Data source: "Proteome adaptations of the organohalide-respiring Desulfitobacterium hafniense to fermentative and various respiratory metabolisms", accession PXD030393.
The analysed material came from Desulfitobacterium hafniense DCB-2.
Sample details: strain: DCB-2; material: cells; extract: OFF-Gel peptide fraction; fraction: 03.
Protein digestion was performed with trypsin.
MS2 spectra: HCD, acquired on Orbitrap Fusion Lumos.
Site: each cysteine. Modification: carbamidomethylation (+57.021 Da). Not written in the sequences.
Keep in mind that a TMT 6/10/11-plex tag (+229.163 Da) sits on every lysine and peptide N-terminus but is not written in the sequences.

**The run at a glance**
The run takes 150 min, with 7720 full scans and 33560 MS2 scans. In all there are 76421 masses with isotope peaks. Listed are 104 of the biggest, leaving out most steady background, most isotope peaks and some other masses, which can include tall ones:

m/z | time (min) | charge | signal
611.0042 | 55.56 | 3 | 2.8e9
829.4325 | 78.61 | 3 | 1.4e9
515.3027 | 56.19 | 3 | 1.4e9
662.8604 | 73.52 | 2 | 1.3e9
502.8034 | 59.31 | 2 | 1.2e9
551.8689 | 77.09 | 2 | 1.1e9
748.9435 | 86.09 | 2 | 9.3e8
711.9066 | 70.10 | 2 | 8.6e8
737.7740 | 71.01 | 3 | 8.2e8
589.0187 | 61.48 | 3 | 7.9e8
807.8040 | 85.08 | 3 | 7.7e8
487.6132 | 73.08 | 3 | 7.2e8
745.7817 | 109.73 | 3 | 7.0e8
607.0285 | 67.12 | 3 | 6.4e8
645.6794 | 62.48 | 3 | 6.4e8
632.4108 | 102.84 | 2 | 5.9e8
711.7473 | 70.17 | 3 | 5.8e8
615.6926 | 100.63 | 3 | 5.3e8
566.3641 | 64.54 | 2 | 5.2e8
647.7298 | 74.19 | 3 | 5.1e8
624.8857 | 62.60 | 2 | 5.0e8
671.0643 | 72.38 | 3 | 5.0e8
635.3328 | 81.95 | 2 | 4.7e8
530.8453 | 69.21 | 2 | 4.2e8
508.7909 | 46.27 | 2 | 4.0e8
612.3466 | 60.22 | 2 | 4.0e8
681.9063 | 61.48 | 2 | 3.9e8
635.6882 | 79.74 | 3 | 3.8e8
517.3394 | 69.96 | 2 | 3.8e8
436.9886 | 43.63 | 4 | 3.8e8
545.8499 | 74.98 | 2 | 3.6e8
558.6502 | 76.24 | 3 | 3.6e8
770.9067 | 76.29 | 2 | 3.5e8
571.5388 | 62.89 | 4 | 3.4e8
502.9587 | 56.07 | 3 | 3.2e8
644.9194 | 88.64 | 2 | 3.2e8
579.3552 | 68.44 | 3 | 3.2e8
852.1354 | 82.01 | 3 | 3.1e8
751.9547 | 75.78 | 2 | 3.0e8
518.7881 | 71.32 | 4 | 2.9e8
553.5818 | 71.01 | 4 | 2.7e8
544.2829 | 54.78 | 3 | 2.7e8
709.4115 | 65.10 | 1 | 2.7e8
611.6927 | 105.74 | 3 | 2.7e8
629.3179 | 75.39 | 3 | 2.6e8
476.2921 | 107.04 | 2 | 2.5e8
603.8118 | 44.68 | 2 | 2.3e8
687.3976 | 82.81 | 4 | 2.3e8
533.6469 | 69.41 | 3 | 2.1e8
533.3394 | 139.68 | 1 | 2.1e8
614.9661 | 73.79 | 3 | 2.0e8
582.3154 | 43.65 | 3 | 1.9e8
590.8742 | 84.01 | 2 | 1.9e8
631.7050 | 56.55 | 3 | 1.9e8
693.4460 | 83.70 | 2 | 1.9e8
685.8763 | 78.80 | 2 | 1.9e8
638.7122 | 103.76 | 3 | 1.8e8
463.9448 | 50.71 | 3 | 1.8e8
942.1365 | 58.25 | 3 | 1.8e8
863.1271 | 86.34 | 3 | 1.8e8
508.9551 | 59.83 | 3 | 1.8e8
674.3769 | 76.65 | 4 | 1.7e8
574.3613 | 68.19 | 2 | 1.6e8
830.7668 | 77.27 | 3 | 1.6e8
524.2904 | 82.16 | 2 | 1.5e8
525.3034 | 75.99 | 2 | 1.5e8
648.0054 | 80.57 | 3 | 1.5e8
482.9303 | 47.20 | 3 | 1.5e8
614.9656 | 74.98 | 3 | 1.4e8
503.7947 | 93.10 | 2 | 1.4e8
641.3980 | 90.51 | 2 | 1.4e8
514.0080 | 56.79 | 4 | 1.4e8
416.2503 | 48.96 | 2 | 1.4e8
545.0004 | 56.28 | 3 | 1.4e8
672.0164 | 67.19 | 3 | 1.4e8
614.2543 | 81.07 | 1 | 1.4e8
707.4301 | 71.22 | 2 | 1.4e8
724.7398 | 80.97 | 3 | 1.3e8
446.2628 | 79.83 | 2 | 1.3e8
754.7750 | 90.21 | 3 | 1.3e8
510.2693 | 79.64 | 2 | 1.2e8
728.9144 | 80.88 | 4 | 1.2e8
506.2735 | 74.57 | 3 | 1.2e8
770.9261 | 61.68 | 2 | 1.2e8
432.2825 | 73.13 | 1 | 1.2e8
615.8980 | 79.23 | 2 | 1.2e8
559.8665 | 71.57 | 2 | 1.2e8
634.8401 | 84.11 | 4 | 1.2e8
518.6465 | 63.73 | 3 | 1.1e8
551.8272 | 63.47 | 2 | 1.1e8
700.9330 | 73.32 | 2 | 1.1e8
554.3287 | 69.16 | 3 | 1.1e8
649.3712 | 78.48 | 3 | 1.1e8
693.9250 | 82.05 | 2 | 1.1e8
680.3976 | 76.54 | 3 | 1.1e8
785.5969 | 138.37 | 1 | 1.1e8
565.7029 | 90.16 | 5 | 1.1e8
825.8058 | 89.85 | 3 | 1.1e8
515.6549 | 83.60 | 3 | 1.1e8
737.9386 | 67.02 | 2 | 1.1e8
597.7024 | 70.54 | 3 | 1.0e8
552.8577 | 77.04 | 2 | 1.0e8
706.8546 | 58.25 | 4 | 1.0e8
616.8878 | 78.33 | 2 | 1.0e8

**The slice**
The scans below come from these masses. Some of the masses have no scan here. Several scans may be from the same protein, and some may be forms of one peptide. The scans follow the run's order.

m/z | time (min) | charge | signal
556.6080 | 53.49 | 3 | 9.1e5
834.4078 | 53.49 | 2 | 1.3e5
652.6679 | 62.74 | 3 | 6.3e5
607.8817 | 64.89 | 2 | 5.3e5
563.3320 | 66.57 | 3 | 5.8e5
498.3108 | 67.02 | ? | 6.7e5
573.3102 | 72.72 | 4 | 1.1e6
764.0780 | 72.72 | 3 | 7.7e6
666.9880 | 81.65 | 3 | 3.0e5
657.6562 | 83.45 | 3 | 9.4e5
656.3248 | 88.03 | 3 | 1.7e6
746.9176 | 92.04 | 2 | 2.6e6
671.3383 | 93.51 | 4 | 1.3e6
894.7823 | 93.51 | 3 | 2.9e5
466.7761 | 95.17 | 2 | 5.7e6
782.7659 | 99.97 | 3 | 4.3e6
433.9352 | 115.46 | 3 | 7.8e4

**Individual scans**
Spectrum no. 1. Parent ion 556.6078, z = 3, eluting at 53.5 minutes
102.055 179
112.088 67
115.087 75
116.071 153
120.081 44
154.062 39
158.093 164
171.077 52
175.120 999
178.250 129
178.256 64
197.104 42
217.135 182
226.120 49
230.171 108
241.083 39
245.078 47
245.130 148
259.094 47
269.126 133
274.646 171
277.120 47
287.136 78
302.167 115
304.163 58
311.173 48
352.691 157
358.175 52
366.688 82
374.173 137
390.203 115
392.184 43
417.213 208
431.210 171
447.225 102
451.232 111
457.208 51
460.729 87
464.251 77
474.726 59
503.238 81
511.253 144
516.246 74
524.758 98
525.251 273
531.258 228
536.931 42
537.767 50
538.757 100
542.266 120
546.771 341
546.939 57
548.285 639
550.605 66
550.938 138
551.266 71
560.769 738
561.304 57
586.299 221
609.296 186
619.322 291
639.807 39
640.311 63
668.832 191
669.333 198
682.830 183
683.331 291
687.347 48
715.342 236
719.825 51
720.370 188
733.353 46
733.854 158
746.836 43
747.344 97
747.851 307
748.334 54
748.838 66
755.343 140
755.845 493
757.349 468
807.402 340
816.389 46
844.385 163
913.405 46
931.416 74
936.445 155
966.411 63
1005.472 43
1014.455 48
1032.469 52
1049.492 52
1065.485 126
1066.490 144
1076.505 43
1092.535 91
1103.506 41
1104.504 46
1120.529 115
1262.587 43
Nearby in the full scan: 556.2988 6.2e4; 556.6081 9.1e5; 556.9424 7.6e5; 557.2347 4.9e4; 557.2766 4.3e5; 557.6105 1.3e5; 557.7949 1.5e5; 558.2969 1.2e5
Plausible peptides: {"CGREESTAPFER": 0.99}
Ion assignments:
mz,ion
175.12,y1
304.16,y2
451.23,y3
226.12,y3^2
548.29,y4
274.65,y4^2
619.32,y5
720.37,y6
807.40,y7
936.45,y8
1065.49,y9
639.81,y11^2
390.20,b1
447.23,b2
302.17,b3^2
366.69,b4^2
431.21,b5^2
474.73,b6^2
1049.49,b7
525.25,b7^2
1120.53,b8
560.77,b8^2
609.30,b9^2
682.83,b10^2
747.34,b11^2
158.09,y1-NH3
287.14,y2-NH3
531.26,y4-NH3
586.30,b3-NH3
715.34,b4-NH3
358.18,b4-NH3^2
844.39,b5-NH3
931.42,b6-NH3
1032.47,b7-NH3
516.25,b7-H2O^2
1103.51,b8-NH3
1092.54,a8
550.61,precursor-H2O^3
217.14,int. PF-CO
241.08,int. EE-H2O
245.13,int. PF
259.09,int. EE
277.12,int. FE
374.17,int. PFE
417.21,int. TAPF
102.06,imm. E
112.09,imm. R-NH3
120.08,imm. F
230.17,cleaved tag
683.33,b10^2 iso1
1066.49,y9 iso1
1104.50,b8-NH3 iso1

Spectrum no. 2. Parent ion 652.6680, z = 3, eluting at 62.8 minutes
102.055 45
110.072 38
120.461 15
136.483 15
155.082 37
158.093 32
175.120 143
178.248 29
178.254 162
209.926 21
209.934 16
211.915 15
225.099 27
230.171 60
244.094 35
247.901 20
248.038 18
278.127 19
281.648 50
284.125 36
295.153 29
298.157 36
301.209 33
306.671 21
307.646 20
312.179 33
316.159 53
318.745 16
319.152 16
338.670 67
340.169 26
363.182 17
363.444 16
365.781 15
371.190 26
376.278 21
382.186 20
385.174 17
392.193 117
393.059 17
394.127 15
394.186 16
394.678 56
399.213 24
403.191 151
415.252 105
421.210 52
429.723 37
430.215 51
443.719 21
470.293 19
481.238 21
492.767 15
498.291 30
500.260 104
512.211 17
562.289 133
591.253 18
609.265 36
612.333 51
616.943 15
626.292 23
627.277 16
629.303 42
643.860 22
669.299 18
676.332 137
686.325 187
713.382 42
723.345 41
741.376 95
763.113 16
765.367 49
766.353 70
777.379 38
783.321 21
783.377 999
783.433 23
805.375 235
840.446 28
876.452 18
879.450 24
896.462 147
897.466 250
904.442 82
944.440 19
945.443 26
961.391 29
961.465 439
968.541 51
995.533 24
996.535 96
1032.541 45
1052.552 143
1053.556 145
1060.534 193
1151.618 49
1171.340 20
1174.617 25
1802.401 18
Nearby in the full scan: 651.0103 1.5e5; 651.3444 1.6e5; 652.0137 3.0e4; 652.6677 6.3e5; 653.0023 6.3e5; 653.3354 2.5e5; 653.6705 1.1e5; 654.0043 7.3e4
Plausible peptides: {"ANM(ox)NEVGVIPGETSHR": 0.99}
Ion assignments:
mz,ion
175.12,y1
312.18,y2
399.21,y3
500.26,y4
629.30,y5
686.33,y6
783.38,y7
392.19,y7^2
896.46,y8
995.53,y9
1052.55,y10
1151.62,y11
301.21,b1
415.25,b2
562.29,b3
676.33,b4
805.38,b5
904.44,b6
961.47,b7
1060.53,b8
158.09,y1-NH3
295.15,y2-NH3
382.19,y3-NH3
669.30,y6-NH3
765.37,y7-H2O
766.35,y7-NH3
498.29,b3-CH4SO
612.33,b4-CH4SO
741.38,b5-CH4SO
840.45,b6-CH4SO
897.47,b7-CH4SO
944.44,b7-NH3
996.54,b8-CH4SO
777.38,a5
876.45,a6
1032.54,a8
155.08,int. PG
225.10,int. SH
244.09,int. NE
284.13,int. PGE
385.17,int. PGET
609.27,int. PGETSH
102.06,imm. E
110.07,imm. H
230.17,cleaved tag
1053.56,y10 iso1

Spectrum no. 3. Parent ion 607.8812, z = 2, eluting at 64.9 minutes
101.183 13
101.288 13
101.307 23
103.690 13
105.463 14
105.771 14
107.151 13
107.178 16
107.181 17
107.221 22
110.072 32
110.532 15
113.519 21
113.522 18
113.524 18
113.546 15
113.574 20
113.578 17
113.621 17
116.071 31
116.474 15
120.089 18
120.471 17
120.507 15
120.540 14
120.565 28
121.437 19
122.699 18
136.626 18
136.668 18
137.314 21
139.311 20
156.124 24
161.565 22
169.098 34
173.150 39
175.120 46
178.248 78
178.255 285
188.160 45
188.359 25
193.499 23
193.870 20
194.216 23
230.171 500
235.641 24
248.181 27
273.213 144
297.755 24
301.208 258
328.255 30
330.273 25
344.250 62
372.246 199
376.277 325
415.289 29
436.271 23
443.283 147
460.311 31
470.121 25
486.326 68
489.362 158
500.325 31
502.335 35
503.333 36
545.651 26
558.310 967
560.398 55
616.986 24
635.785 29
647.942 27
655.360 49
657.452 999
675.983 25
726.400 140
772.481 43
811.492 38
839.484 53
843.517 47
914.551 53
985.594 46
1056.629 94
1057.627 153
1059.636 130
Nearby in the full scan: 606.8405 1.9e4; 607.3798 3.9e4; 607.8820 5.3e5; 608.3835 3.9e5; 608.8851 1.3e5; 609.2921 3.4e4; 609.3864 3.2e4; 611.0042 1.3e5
Plausible peptides: {"AAADPAIK": 0.99}
Ion assignments:
mz,ion
376.28,y1
489.36,y2
560.40,y3
657.45,y4
772.48,y5
843.52,y6
914.55,y7
301.21,b1
372.25,b2
443.28,b3
558.31,b4
655.36,b5
726.40,b6
839.48,b7
273.21,a1
344.25,a2
415.29,a3
811.49,a7
169.10,int. PA
230.17,cleaved tag

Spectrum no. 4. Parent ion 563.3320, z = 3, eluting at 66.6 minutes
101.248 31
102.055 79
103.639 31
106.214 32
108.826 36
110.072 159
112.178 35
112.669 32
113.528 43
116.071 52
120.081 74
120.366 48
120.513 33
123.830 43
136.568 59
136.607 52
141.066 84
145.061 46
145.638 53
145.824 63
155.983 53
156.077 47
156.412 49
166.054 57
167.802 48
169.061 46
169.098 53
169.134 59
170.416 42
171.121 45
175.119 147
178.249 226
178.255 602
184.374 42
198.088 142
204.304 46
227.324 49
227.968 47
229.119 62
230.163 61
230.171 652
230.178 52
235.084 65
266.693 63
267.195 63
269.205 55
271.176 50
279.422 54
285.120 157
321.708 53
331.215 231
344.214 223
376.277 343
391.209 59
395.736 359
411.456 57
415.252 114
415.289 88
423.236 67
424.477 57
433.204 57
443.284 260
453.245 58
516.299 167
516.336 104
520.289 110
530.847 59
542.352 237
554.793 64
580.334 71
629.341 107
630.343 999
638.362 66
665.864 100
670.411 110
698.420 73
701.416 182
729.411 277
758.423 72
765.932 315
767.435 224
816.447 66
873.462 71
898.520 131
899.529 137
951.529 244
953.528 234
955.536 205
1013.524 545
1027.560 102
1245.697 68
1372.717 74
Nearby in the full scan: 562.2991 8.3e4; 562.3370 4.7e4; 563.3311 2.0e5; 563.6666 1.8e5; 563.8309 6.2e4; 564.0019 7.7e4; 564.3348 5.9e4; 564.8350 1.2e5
Plausible peptides: {"NVVQLDEERK": 0.99}
Ion assignments:
mz,ion
376.28,y1
266.69,y2^2
331.22,y3^2
395.74,y4^2
453.25,y5^2
1245.70,y8
344.21,b1
443.28,b2
542.35,b3
670.41,b4
898.52,b6
1027.56,b7
415.29,a2
102.06,imm. E
230.17,cleaved tag
899.53,b6 iso1

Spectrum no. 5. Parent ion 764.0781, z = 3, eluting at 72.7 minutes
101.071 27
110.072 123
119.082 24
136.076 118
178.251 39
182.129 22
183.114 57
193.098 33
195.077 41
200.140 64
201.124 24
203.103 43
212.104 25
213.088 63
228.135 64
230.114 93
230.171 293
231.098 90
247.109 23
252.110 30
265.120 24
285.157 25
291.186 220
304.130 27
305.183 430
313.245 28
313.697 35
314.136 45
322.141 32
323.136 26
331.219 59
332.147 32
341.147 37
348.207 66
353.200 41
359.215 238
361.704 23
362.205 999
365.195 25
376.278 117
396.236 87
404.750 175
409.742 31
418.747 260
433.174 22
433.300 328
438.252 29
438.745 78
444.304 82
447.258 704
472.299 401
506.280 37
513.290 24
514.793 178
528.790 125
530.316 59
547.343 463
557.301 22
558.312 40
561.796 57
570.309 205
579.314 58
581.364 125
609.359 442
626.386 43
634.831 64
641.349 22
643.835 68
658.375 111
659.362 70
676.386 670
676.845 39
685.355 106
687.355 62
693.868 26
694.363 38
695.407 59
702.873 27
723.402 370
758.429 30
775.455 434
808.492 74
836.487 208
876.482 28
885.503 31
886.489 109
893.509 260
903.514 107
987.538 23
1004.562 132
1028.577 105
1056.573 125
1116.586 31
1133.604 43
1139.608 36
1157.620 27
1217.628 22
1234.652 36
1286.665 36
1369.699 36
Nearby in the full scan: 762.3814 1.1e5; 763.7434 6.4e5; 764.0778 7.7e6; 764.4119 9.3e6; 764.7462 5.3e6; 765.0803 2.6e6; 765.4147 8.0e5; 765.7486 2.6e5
Plausible peptides: {"ELHNLGYTETQVENGK": 0.99}
Ion assignments:
mz,ion
376.28,y1
433.30,y2
547.34,y3
676.39,y4
775.46,y5
903.51,y6
1004.56,y7
1133.60,y8
1234.65,y9
359.22,b1
472.30,b2
609.36,b3
305.18,b3^2
723.40,b4
362.21,b4^2
836.49,b5
418.75,b5^2
893.51,b6
447.26,b6^2
1056.57,b7
528.79,b7^2
1157.62,b8
579.31,b8^2
1286.67,b9
643.84,b9^2
694.36,b10^2
530.32,y3-NH3
658.38,y4-H2O
659.36,y4-NH3
758.43,y5-NH3
885.50,y6-H2O
886.49,y6-NH3
987.54,y7-NH3
1116.59,y8-NH3
1217.63,y9-NH3
353.20,b4-H2O^2
409.74,b5-H2O^2
876.48,b6-NH3
438.25,b6-H2O^2
438.75,b6-NH3^2
1139.61,b8-H2O
570.31,b8-H2O^2
634.83,b9-H2O^2
1369.70,b10-H2O
685.36,b10-H2O^2
331.22,a1
444.30,a2
581.36,a3
695.41,a4
808.49,a5
1028.58,a7
200.14,int. NL-CO
203.10,int. TE-CO
212.10,int. TQ-H2O
213.09,int. TE-H2O
228.14,int. NL
230.11,int. TQ
231.10,int. TE
247.11,int. YT-H2O
252.11,int. HN
265.12,int. YT
285.16,int. NLG
304.13,int. GYT-H2O
314.14,int. TET-H2O
322.14,int. GYT
332.15,int. TET
365.20,int. LHN
101.07,imm. Q
110.07,imm. H
136.08,imm. Y
230.17,cleaved tag

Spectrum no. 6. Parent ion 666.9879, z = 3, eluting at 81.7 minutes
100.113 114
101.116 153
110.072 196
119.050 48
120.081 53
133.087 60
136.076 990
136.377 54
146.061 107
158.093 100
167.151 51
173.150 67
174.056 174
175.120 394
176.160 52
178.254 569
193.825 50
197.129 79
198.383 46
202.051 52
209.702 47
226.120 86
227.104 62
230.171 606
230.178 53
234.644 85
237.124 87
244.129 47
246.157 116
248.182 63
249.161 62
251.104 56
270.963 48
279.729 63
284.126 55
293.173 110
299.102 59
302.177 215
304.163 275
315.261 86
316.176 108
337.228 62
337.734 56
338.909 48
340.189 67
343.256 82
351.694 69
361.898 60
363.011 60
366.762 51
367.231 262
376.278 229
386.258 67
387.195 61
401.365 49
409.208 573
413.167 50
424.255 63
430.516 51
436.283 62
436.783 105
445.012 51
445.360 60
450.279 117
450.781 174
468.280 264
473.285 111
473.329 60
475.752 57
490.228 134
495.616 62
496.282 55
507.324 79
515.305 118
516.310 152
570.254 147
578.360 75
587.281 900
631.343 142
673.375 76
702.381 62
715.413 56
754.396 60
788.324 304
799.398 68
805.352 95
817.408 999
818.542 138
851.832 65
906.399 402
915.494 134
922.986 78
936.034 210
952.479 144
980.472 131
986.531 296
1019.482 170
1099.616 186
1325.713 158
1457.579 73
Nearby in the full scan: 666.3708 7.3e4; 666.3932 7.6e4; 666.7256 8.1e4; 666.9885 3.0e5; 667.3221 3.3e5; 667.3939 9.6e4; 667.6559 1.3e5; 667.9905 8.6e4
Plausible peptides: {"HTYADYLTW(diox)PGEER": 0.90}
Ion assignments:
mz,ion
175.12,y1
304.16,y2
490.23,y4
587.28,y5
805.35,y6
906.40,y7
1019.48,y8
367.23,b1
468.28,b2
234.64,b2^2
631.34,b3
316.18,b3^2
702.38,b4
351.69,b4^2
817.41,b5
409.21,b5^2
980.47,b6
158.09,y1-NH3
570.25,y5-NH3
788.32,y6-NH3
799.40,b5-H2O
952.48,a6
284.13,int. PGE
413.17,int. PGEE
110.07,imm. H
136.08,imm. Y
230.17,cleaved tag

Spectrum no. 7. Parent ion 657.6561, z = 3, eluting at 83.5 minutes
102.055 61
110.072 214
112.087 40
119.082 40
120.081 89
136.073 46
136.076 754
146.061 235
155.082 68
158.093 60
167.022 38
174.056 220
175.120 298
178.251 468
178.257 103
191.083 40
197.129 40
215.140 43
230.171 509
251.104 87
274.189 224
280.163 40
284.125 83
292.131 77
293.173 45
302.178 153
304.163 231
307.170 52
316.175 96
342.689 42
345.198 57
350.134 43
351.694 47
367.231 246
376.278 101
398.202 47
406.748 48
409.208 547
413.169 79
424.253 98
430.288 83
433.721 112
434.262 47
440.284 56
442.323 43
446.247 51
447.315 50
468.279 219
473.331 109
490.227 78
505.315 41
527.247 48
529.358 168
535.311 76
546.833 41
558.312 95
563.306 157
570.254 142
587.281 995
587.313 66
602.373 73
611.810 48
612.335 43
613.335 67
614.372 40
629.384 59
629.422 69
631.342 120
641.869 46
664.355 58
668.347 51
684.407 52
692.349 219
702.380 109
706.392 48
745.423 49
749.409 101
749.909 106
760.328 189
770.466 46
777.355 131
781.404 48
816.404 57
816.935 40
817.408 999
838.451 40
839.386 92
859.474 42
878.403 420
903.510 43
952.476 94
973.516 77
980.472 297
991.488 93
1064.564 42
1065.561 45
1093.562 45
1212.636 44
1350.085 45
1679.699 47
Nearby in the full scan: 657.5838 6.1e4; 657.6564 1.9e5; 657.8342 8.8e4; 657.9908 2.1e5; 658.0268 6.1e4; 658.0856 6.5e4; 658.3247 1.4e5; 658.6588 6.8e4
Against scan 6, the neutral mass is about 28.00 Da lighter. Recurring here: that scan's b4^2, b5, b5^2, b6, y1, y2, y4 and y5. Shifted by that mass: scan 6's y6 to 777.36, y7 to 878.40, y8 to 991.49.
Plausible peptides: {"HTYADYLTW(kyn)PGEER": 0.90}
Ion assignments:
mz,ion
175.12,y1
304.16,y2
490.23,y4
587.28,y5
777.36,y6
878.40,y7
991.49,y8
367.23,b1
468.28,b2
631.34,b3
316.18,b3^2
702.38,b4
351.69,b4^2
817.41,b5
409.21,b5^2
980.47,b6
1093.56,b7
158.09,y1-NH3
570.25,y5-NH3
760.33,y6-NH3
613.34,b3-H2O
307.17,b3-H2O^2
342.69,b4-H2O^2
440.28,a2
952.48,a6
1065.56,a7
155.08,int. PG
197.13,int. LT-H2O
215.14,int. LT
284.13,int. PGE
292.13,int. TW(kyn)
350.13,int. YAD
413.17,int. PGEE
102.06,imm. E
110.07,imm. H
112.09,imm. R-NH3
136.08,imm. Y
230.17,cleaved tag

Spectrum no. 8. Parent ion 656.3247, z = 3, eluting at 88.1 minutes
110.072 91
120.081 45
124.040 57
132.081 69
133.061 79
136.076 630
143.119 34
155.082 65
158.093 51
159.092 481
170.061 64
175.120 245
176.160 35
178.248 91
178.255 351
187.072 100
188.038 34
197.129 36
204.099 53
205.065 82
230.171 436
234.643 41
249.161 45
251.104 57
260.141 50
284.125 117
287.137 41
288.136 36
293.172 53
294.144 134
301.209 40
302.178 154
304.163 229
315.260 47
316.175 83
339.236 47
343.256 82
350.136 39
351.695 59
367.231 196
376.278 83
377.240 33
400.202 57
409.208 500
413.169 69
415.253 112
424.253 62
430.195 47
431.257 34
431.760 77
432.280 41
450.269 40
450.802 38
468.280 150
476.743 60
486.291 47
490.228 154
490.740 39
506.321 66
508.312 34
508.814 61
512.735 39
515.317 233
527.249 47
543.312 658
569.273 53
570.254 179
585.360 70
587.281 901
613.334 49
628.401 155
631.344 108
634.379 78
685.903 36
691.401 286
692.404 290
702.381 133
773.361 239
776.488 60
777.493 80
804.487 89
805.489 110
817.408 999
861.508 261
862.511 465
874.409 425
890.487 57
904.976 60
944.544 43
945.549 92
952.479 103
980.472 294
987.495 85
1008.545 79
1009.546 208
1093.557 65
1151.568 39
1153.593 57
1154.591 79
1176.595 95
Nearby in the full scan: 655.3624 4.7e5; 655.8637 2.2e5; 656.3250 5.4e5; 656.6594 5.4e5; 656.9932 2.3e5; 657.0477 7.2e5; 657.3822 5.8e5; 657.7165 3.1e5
Relative to scan 7, the neutral mass is about 3.99 Da lighter. The peaks in common include scan 7's b5, b5^2, b6, b7, y1, y2, y4 and y5. Moved by the same mass: scan 7's y6 to 773.36, y7 to 874.41, y8 to 987.50.
Plausible peptides: {"HTYADYLTWPGEER": 0.99}
Ion assignments:
mz,ion
175.12,y1
304.16,y2
490.23,y4
587.28,y5
294.14,y5^2
773.36,y6
874.41,y7
987.50,y8
367.23,b1
468.28,b2
234.64,b2^2
631.34,b3
316.18,b3^2
702.38,b4
351.70,b4^2
817.41,b5
409.21,b5^2
980.47,b6
490.74,b6^2
1093.56,b7
158.09,y1-NH3
287.14,y2-NH3
569.27,y5-H2O
570.25,y5-NH3
450.27,b2-H2O
613.33,b3-H2O
400.20,b5-H2O^2
1176.60,b8-H2O
339.24,a1
952.48,a6
155.08,int. PG
187.07,int. AD
260.14,int. TW-CO
284.13,int. PGE
288.14,int. TW
350.14,int. YAD
413.17,int. PGEE
110.07,imm. H
136.08,imm. Y
159.09,imm. W
230.17,cleaved tag

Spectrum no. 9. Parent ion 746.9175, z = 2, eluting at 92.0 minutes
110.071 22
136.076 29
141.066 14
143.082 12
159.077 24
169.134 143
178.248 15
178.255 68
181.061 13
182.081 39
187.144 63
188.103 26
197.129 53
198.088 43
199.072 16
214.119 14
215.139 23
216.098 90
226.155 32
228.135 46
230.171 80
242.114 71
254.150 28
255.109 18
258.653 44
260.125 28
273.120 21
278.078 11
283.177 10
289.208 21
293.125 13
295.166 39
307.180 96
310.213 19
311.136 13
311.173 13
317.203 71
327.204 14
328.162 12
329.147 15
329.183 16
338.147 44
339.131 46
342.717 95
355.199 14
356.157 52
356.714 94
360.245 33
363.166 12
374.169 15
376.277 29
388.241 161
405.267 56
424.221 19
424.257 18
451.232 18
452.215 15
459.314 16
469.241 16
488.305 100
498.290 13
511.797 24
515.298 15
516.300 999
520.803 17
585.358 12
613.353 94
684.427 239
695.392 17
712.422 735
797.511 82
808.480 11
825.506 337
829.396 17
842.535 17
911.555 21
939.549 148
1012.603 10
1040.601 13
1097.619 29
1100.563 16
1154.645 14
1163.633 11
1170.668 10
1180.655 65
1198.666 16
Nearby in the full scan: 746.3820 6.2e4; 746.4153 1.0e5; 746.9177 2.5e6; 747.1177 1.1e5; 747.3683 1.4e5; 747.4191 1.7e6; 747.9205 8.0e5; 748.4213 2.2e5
Plausible peptides: {"SAQPVINTGTLY": 0.99}
Ion assignments:
mz,ion
182.08,y1
295.17,y2
317.20,b1
388.24,b2
516.30,b3
613.35,b4
712.42,b5
825.51,b6
939.55,b7
1040.60,b8
1097.62,b9
1198.67,b10
498.29,b3-H2O
695.39,b5-NH3
808.48,b6-NH3
1180.66,b10-H2O
289.21,a1
360.25,a2
488.31,a3
585.36,a4
684.43,a5
797.51,a6
911.56,a7
1012.60,a8
1170.67,a10
141.07,int. TG-H2O
159.08,int. TG
169.13,int. PV-CO
187.14,int. TL-CO
188.10,int. NT-CO
197.13,int. PV
198.09,int. NT-H2O
215.14,int. TL
216.10,int. NT
228.14,int. IN
242.11,int. TGT-H2O
255.11,int. NTG-H2O
260.13,int. TGT
273.12,int. NTG
310.21,int. PVI
311.17,int. INT-H2O
327.20,int. VIN
329.18,int. INT
374.17,int. NTGT
424.26,int. PVIN
136.08,imm. Y
230.17,cleaved tag

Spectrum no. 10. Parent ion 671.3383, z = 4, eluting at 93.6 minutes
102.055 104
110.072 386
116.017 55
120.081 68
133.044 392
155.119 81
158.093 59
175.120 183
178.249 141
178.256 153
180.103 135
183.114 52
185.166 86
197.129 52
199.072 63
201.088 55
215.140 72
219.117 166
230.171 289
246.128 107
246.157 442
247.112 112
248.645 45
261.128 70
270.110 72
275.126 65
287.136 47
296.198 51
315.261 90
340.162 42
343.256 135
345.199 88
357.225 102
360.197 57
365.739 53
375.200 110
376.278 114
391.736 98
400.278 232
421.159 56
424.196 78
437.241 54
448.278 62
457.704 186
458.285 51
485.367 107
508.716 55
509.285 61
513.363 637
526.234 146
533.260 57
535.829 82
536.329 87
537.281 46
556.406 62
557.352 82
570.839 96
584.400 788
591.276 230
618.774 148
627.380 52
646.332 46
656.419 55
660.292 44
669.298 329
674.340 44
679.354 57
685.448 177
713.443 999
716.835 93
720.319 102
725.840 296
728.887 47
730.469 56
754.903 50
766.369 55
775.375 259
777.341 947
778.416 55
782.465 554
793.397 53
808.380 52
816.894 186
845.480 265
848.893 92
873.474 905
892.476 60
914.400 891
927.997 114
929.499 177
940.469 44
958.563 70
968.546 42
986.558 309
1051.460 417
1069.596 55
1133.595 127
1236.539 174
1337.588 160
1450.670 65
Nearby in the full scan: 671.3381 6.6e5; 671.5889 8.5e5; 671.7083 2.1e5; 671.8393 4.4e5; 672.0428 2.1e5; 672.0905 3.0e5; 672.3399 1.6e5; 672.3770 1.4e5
Plausible peptides: {"IGLAECLM(ox)VLTGQHHGESEEAR": 0.99}
Ion assignments:
mz,ion
175.12,y1
246.16,y2
375.20,y3
591.28,y5
720.32,y6
777.34,y7
914.40,y8
457.70,y8^2
1051.46,y9
526.23,y9^2
1236.54,y11
618.77,y11^2
1337.59,y12
669.30,y12^2
1450.67,y13
725.84,y13^2
775.38,y14^2
848.89,y15^2
343.26,b1
400.28,b2
513.36,b3
584.40,b4
713.44,b5
873.47,b6
986.56,b7
1133.60,b8
158.09,y1-NH3
287.14,y5-H2O^2
660.29,y12-H2O^2
716.84,y13-H2O^2
766.37,y14-H2O^2
816.89,y15-CH4SO^2
968.55,b7-H2O
1069.60,b8-CH4SO
315.26,a1
485.37,a3
556.41,a4
685.45,a5
845.48,a6
958.56,a7
197.13,int. LT-H2O
201.09,int. AE
215.14,int. LT
219.12,int. M(ox)V-CO
247.11,int. M(ox)V
261.13,int. LM(ox)
275.13,int. HH
360.20,int. LM(ox)V
421.16,int. CLM(ox)
424.20,int. TGQH
102.06,imm. E
110.07,imm. H
133.04,imm. C(cam)
230.17,cleaved tag

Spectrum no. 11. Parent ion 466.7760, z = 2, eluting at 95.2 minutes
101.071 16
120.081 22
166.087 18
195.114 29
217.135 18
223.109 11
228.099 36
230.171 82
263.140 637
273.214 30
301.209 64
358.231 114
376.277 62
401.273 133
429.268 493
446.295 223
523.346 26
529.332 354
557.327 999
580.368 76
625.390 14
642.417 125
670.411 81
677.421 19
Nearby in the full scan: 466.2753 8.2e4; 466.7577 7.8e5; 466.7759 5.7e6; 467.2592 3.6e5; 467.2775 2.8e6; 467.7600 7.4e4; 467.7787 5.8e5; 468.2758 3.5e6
Plausible peptides: {"AGAQIPF": 0.99}
Ion assignments:
mz,ion
166.09,y1
263.14,y2
301.21,b1
358.23,b2
429.27,b3
557.33,b4
670.41,b5
273.21,a1
401.27,a3
529.33,a4
642.42,a5
101.07,imm. Q
120.08,imm. F
230.17,cleaved tag

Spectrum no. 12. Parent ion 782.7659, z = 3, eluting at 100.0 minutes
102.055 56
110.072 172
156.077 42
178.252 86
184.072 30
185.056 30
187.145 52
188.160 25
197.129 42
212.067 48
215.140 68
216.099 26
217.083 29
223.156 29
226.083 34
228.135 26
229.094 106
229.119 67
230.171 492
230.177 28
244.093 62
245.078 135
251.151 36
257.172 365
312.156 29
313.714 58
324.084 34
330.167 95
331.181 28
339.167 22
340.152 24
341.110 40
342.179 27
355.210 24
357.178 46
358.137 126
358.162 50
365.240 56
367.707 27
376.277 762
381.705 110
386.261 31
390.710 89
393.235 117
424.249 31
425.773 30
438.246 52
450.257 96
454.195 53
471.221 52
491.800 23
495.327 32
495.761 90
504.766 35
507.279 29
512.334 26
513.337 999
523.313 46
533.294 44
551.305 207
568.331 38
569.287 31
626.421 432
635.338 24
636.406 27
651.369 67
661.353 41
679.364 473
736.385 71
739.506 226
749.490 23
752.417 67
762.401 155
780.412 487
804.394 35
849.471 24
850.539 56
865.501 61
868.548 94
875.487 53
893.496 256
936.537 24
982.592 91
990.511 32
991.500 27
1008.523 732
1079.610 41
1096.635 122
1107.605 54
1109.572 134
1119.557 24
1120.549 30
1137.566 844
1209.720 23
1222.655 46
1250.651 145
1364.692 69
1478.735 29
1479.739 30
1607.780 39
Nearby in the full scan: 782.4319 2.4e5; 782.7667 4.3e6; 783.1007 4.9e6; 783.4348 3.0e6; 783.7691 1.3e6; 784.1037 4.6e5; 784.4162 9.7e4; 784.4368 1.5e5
Plausible peptides: {"YGTQTLDEINNELLHK": 0.99}
Ion assignments:
mz,ion
376.28,y1
513.34,y2
257.17,y2^2
626.42,y3
313.71,y3^2
739.51,y4
868.55,y5
982.59,y6
491.80,y6^2
1096.64,y7
1209.72,y8
393.24,b1
450.26,b2
551.31,b3
679.36,b4
780.41,b5
893.50,b6
1008.52,b7
1137.57,b8
1250.65,b9
1364.69,b10
1478.74,b11
1607.78,b12
495.33,y2-H2O
850.54,y5-H2O
425.77,y5-H2O^2
1079.61,y7-NH3
533.29,b3-H2O
661.35,b4-H2O
762.40,b5-H2O
875.49,b6-H2O
990.51,b7-H2O
991.50,b7-NH3
1119.56,b8-H2O
1120.55,b8-NH3
365.24,a1
523.31,a3
651.37,a4
752.42,a5
865.50,a6
1109.57,a8
1222.66,a9
187.15,int. TL-CO
197.13,int. TL-H2O
215.14,int. TL
216.10,int. NE-CO
217.08,int. DE-CO
223.16,int. LH-CO
226.08,int. NE-H2O
228.14,int. IN
229.09,int. NN
229.12,int. LD
244.09,int. NE
245.08,int. DE
251.15,int. LH
312.16,int. TLD-H2O
330.17,int. TLD
339.17,int. EIN-H2O
340.15,int. LDE-H2O
342.18,int. INN
357.18,int. EIN
358.14,int. NNE
358.16,int. LDE
471.22,int. EINN
102.06,imm. E
110.07,imm. H
230.17,cleaved tag
1479.74,b11 iso1

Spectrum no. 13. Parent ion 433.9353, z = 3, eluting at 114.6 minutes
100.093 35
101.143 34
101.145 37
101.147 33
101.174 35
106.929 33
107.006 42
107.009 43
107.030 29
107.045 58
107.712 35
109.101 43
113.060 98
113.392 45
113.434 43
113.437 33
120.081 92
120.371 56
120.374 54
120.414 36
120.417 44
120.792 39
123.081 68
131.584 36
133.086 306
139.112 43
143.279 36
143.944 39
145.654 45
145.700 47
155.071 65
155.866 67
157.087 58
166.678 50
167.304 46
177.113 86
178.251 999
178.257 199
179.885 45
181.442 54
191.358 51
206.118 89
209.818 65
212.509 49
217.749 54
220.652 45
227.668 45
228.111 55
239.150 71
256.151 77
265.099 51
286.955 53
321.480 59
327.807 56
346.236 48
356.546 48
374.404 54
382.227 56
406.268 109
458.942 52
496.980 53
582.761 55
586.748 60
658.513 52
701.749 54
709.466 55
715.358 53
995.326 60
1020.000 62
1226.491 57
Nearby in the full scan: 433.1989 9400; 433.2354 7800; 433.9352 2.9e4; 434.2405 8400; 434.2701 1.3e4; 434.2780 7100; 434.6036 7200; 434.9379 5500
Plausible peptides: unassigned

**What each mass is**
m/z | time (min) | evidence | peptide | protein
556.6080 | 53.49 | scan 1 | CGREESTAPFER | Anaerobic ribonucleoside-triphosphate reductase (B8G1P5)
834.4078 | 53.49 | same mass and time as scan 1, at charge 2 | CGREESTAPFER | Anaerobic ribonucleoside-triphosphate reductase (B8G1P5)
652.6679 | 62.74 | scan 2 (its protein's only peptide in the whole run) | ANM(ox)NEVGVIPGETSHR | Iron-sulfur cluster carrier protein (B8G011) (rests on one peptide)
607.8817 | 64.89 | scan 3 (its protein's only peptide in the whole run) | AAADPAIK | PEP-utilising protein mobile region (B8FUH8) (rests on one peptide)
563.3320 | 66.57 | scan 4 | NVVQLDEERK | Band 7 protein (B8FWW4)
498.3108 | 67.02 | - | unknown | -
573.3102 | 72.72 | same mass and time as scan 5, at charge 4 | ELHNLGYTETQVENGK | Putative RNA methylase (B8G1K8)
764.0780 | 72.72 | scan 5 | ELHNLGYTETQVENGK | Putative RNA methylase (B8G1K8)
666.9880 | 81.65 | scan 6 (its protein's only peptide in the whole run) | HTYADYLTW(diox)PGEER | Putative restriction endonuclease domain-containing protein (B8FSE0) (rests on one peptide)
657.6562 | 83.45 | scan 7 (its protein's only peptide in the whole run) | HTYADYLTW(kyn)PGEER | Putative restriction endonuclease domain-containing protein (B8FSE0) (rests on one peptide)
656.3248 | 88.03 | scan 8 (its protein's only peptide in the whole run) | HTYADYLTWPGEER | Putative restriction endonuclease domain-containing protein (B8FSE0) (rests on one peptide)
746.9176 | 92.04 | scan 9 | SAQPVINTGTLY | Band 7 protein (B8FWW4)
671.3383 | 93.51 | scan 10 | IGLAECLM(ox)VLTGQHHGESEEAR | Anaerobic ribonucleoside-triphosphate reductase (B8G1P5)
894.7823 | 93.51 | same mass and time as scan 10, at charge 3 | IGLAECLM(ox)VLTGQHHGESEEAR | Anaerobic ribonucleoside-triphosphate reductase (B8G1P5)
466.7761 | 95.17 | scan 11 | AGAQIPF | Anaerobic ribonucleoside-triphosphate reductase (B8G1P5)
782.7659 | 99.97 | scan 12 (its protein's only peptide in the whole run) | YGTQTLDEINNELLHK | aroQ (rests on one peptide)
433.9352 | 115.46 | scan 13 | unknown | -

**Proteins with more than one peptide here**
- Scans 1, 10 and 11: 3 peptides of Anaerobic ribonucleoside-triphosphate reductase (Dhaf_0351, B8G1P5). These scans cover residues 352-358, 566-587 and 735-746 of its 789 residues.
- Scans 4 and 9: 2 peptides of Band 7 protein (Dhaf_0786, B8FWW4). These scans cover residues 244-253 and 269-280 of its 280 residues.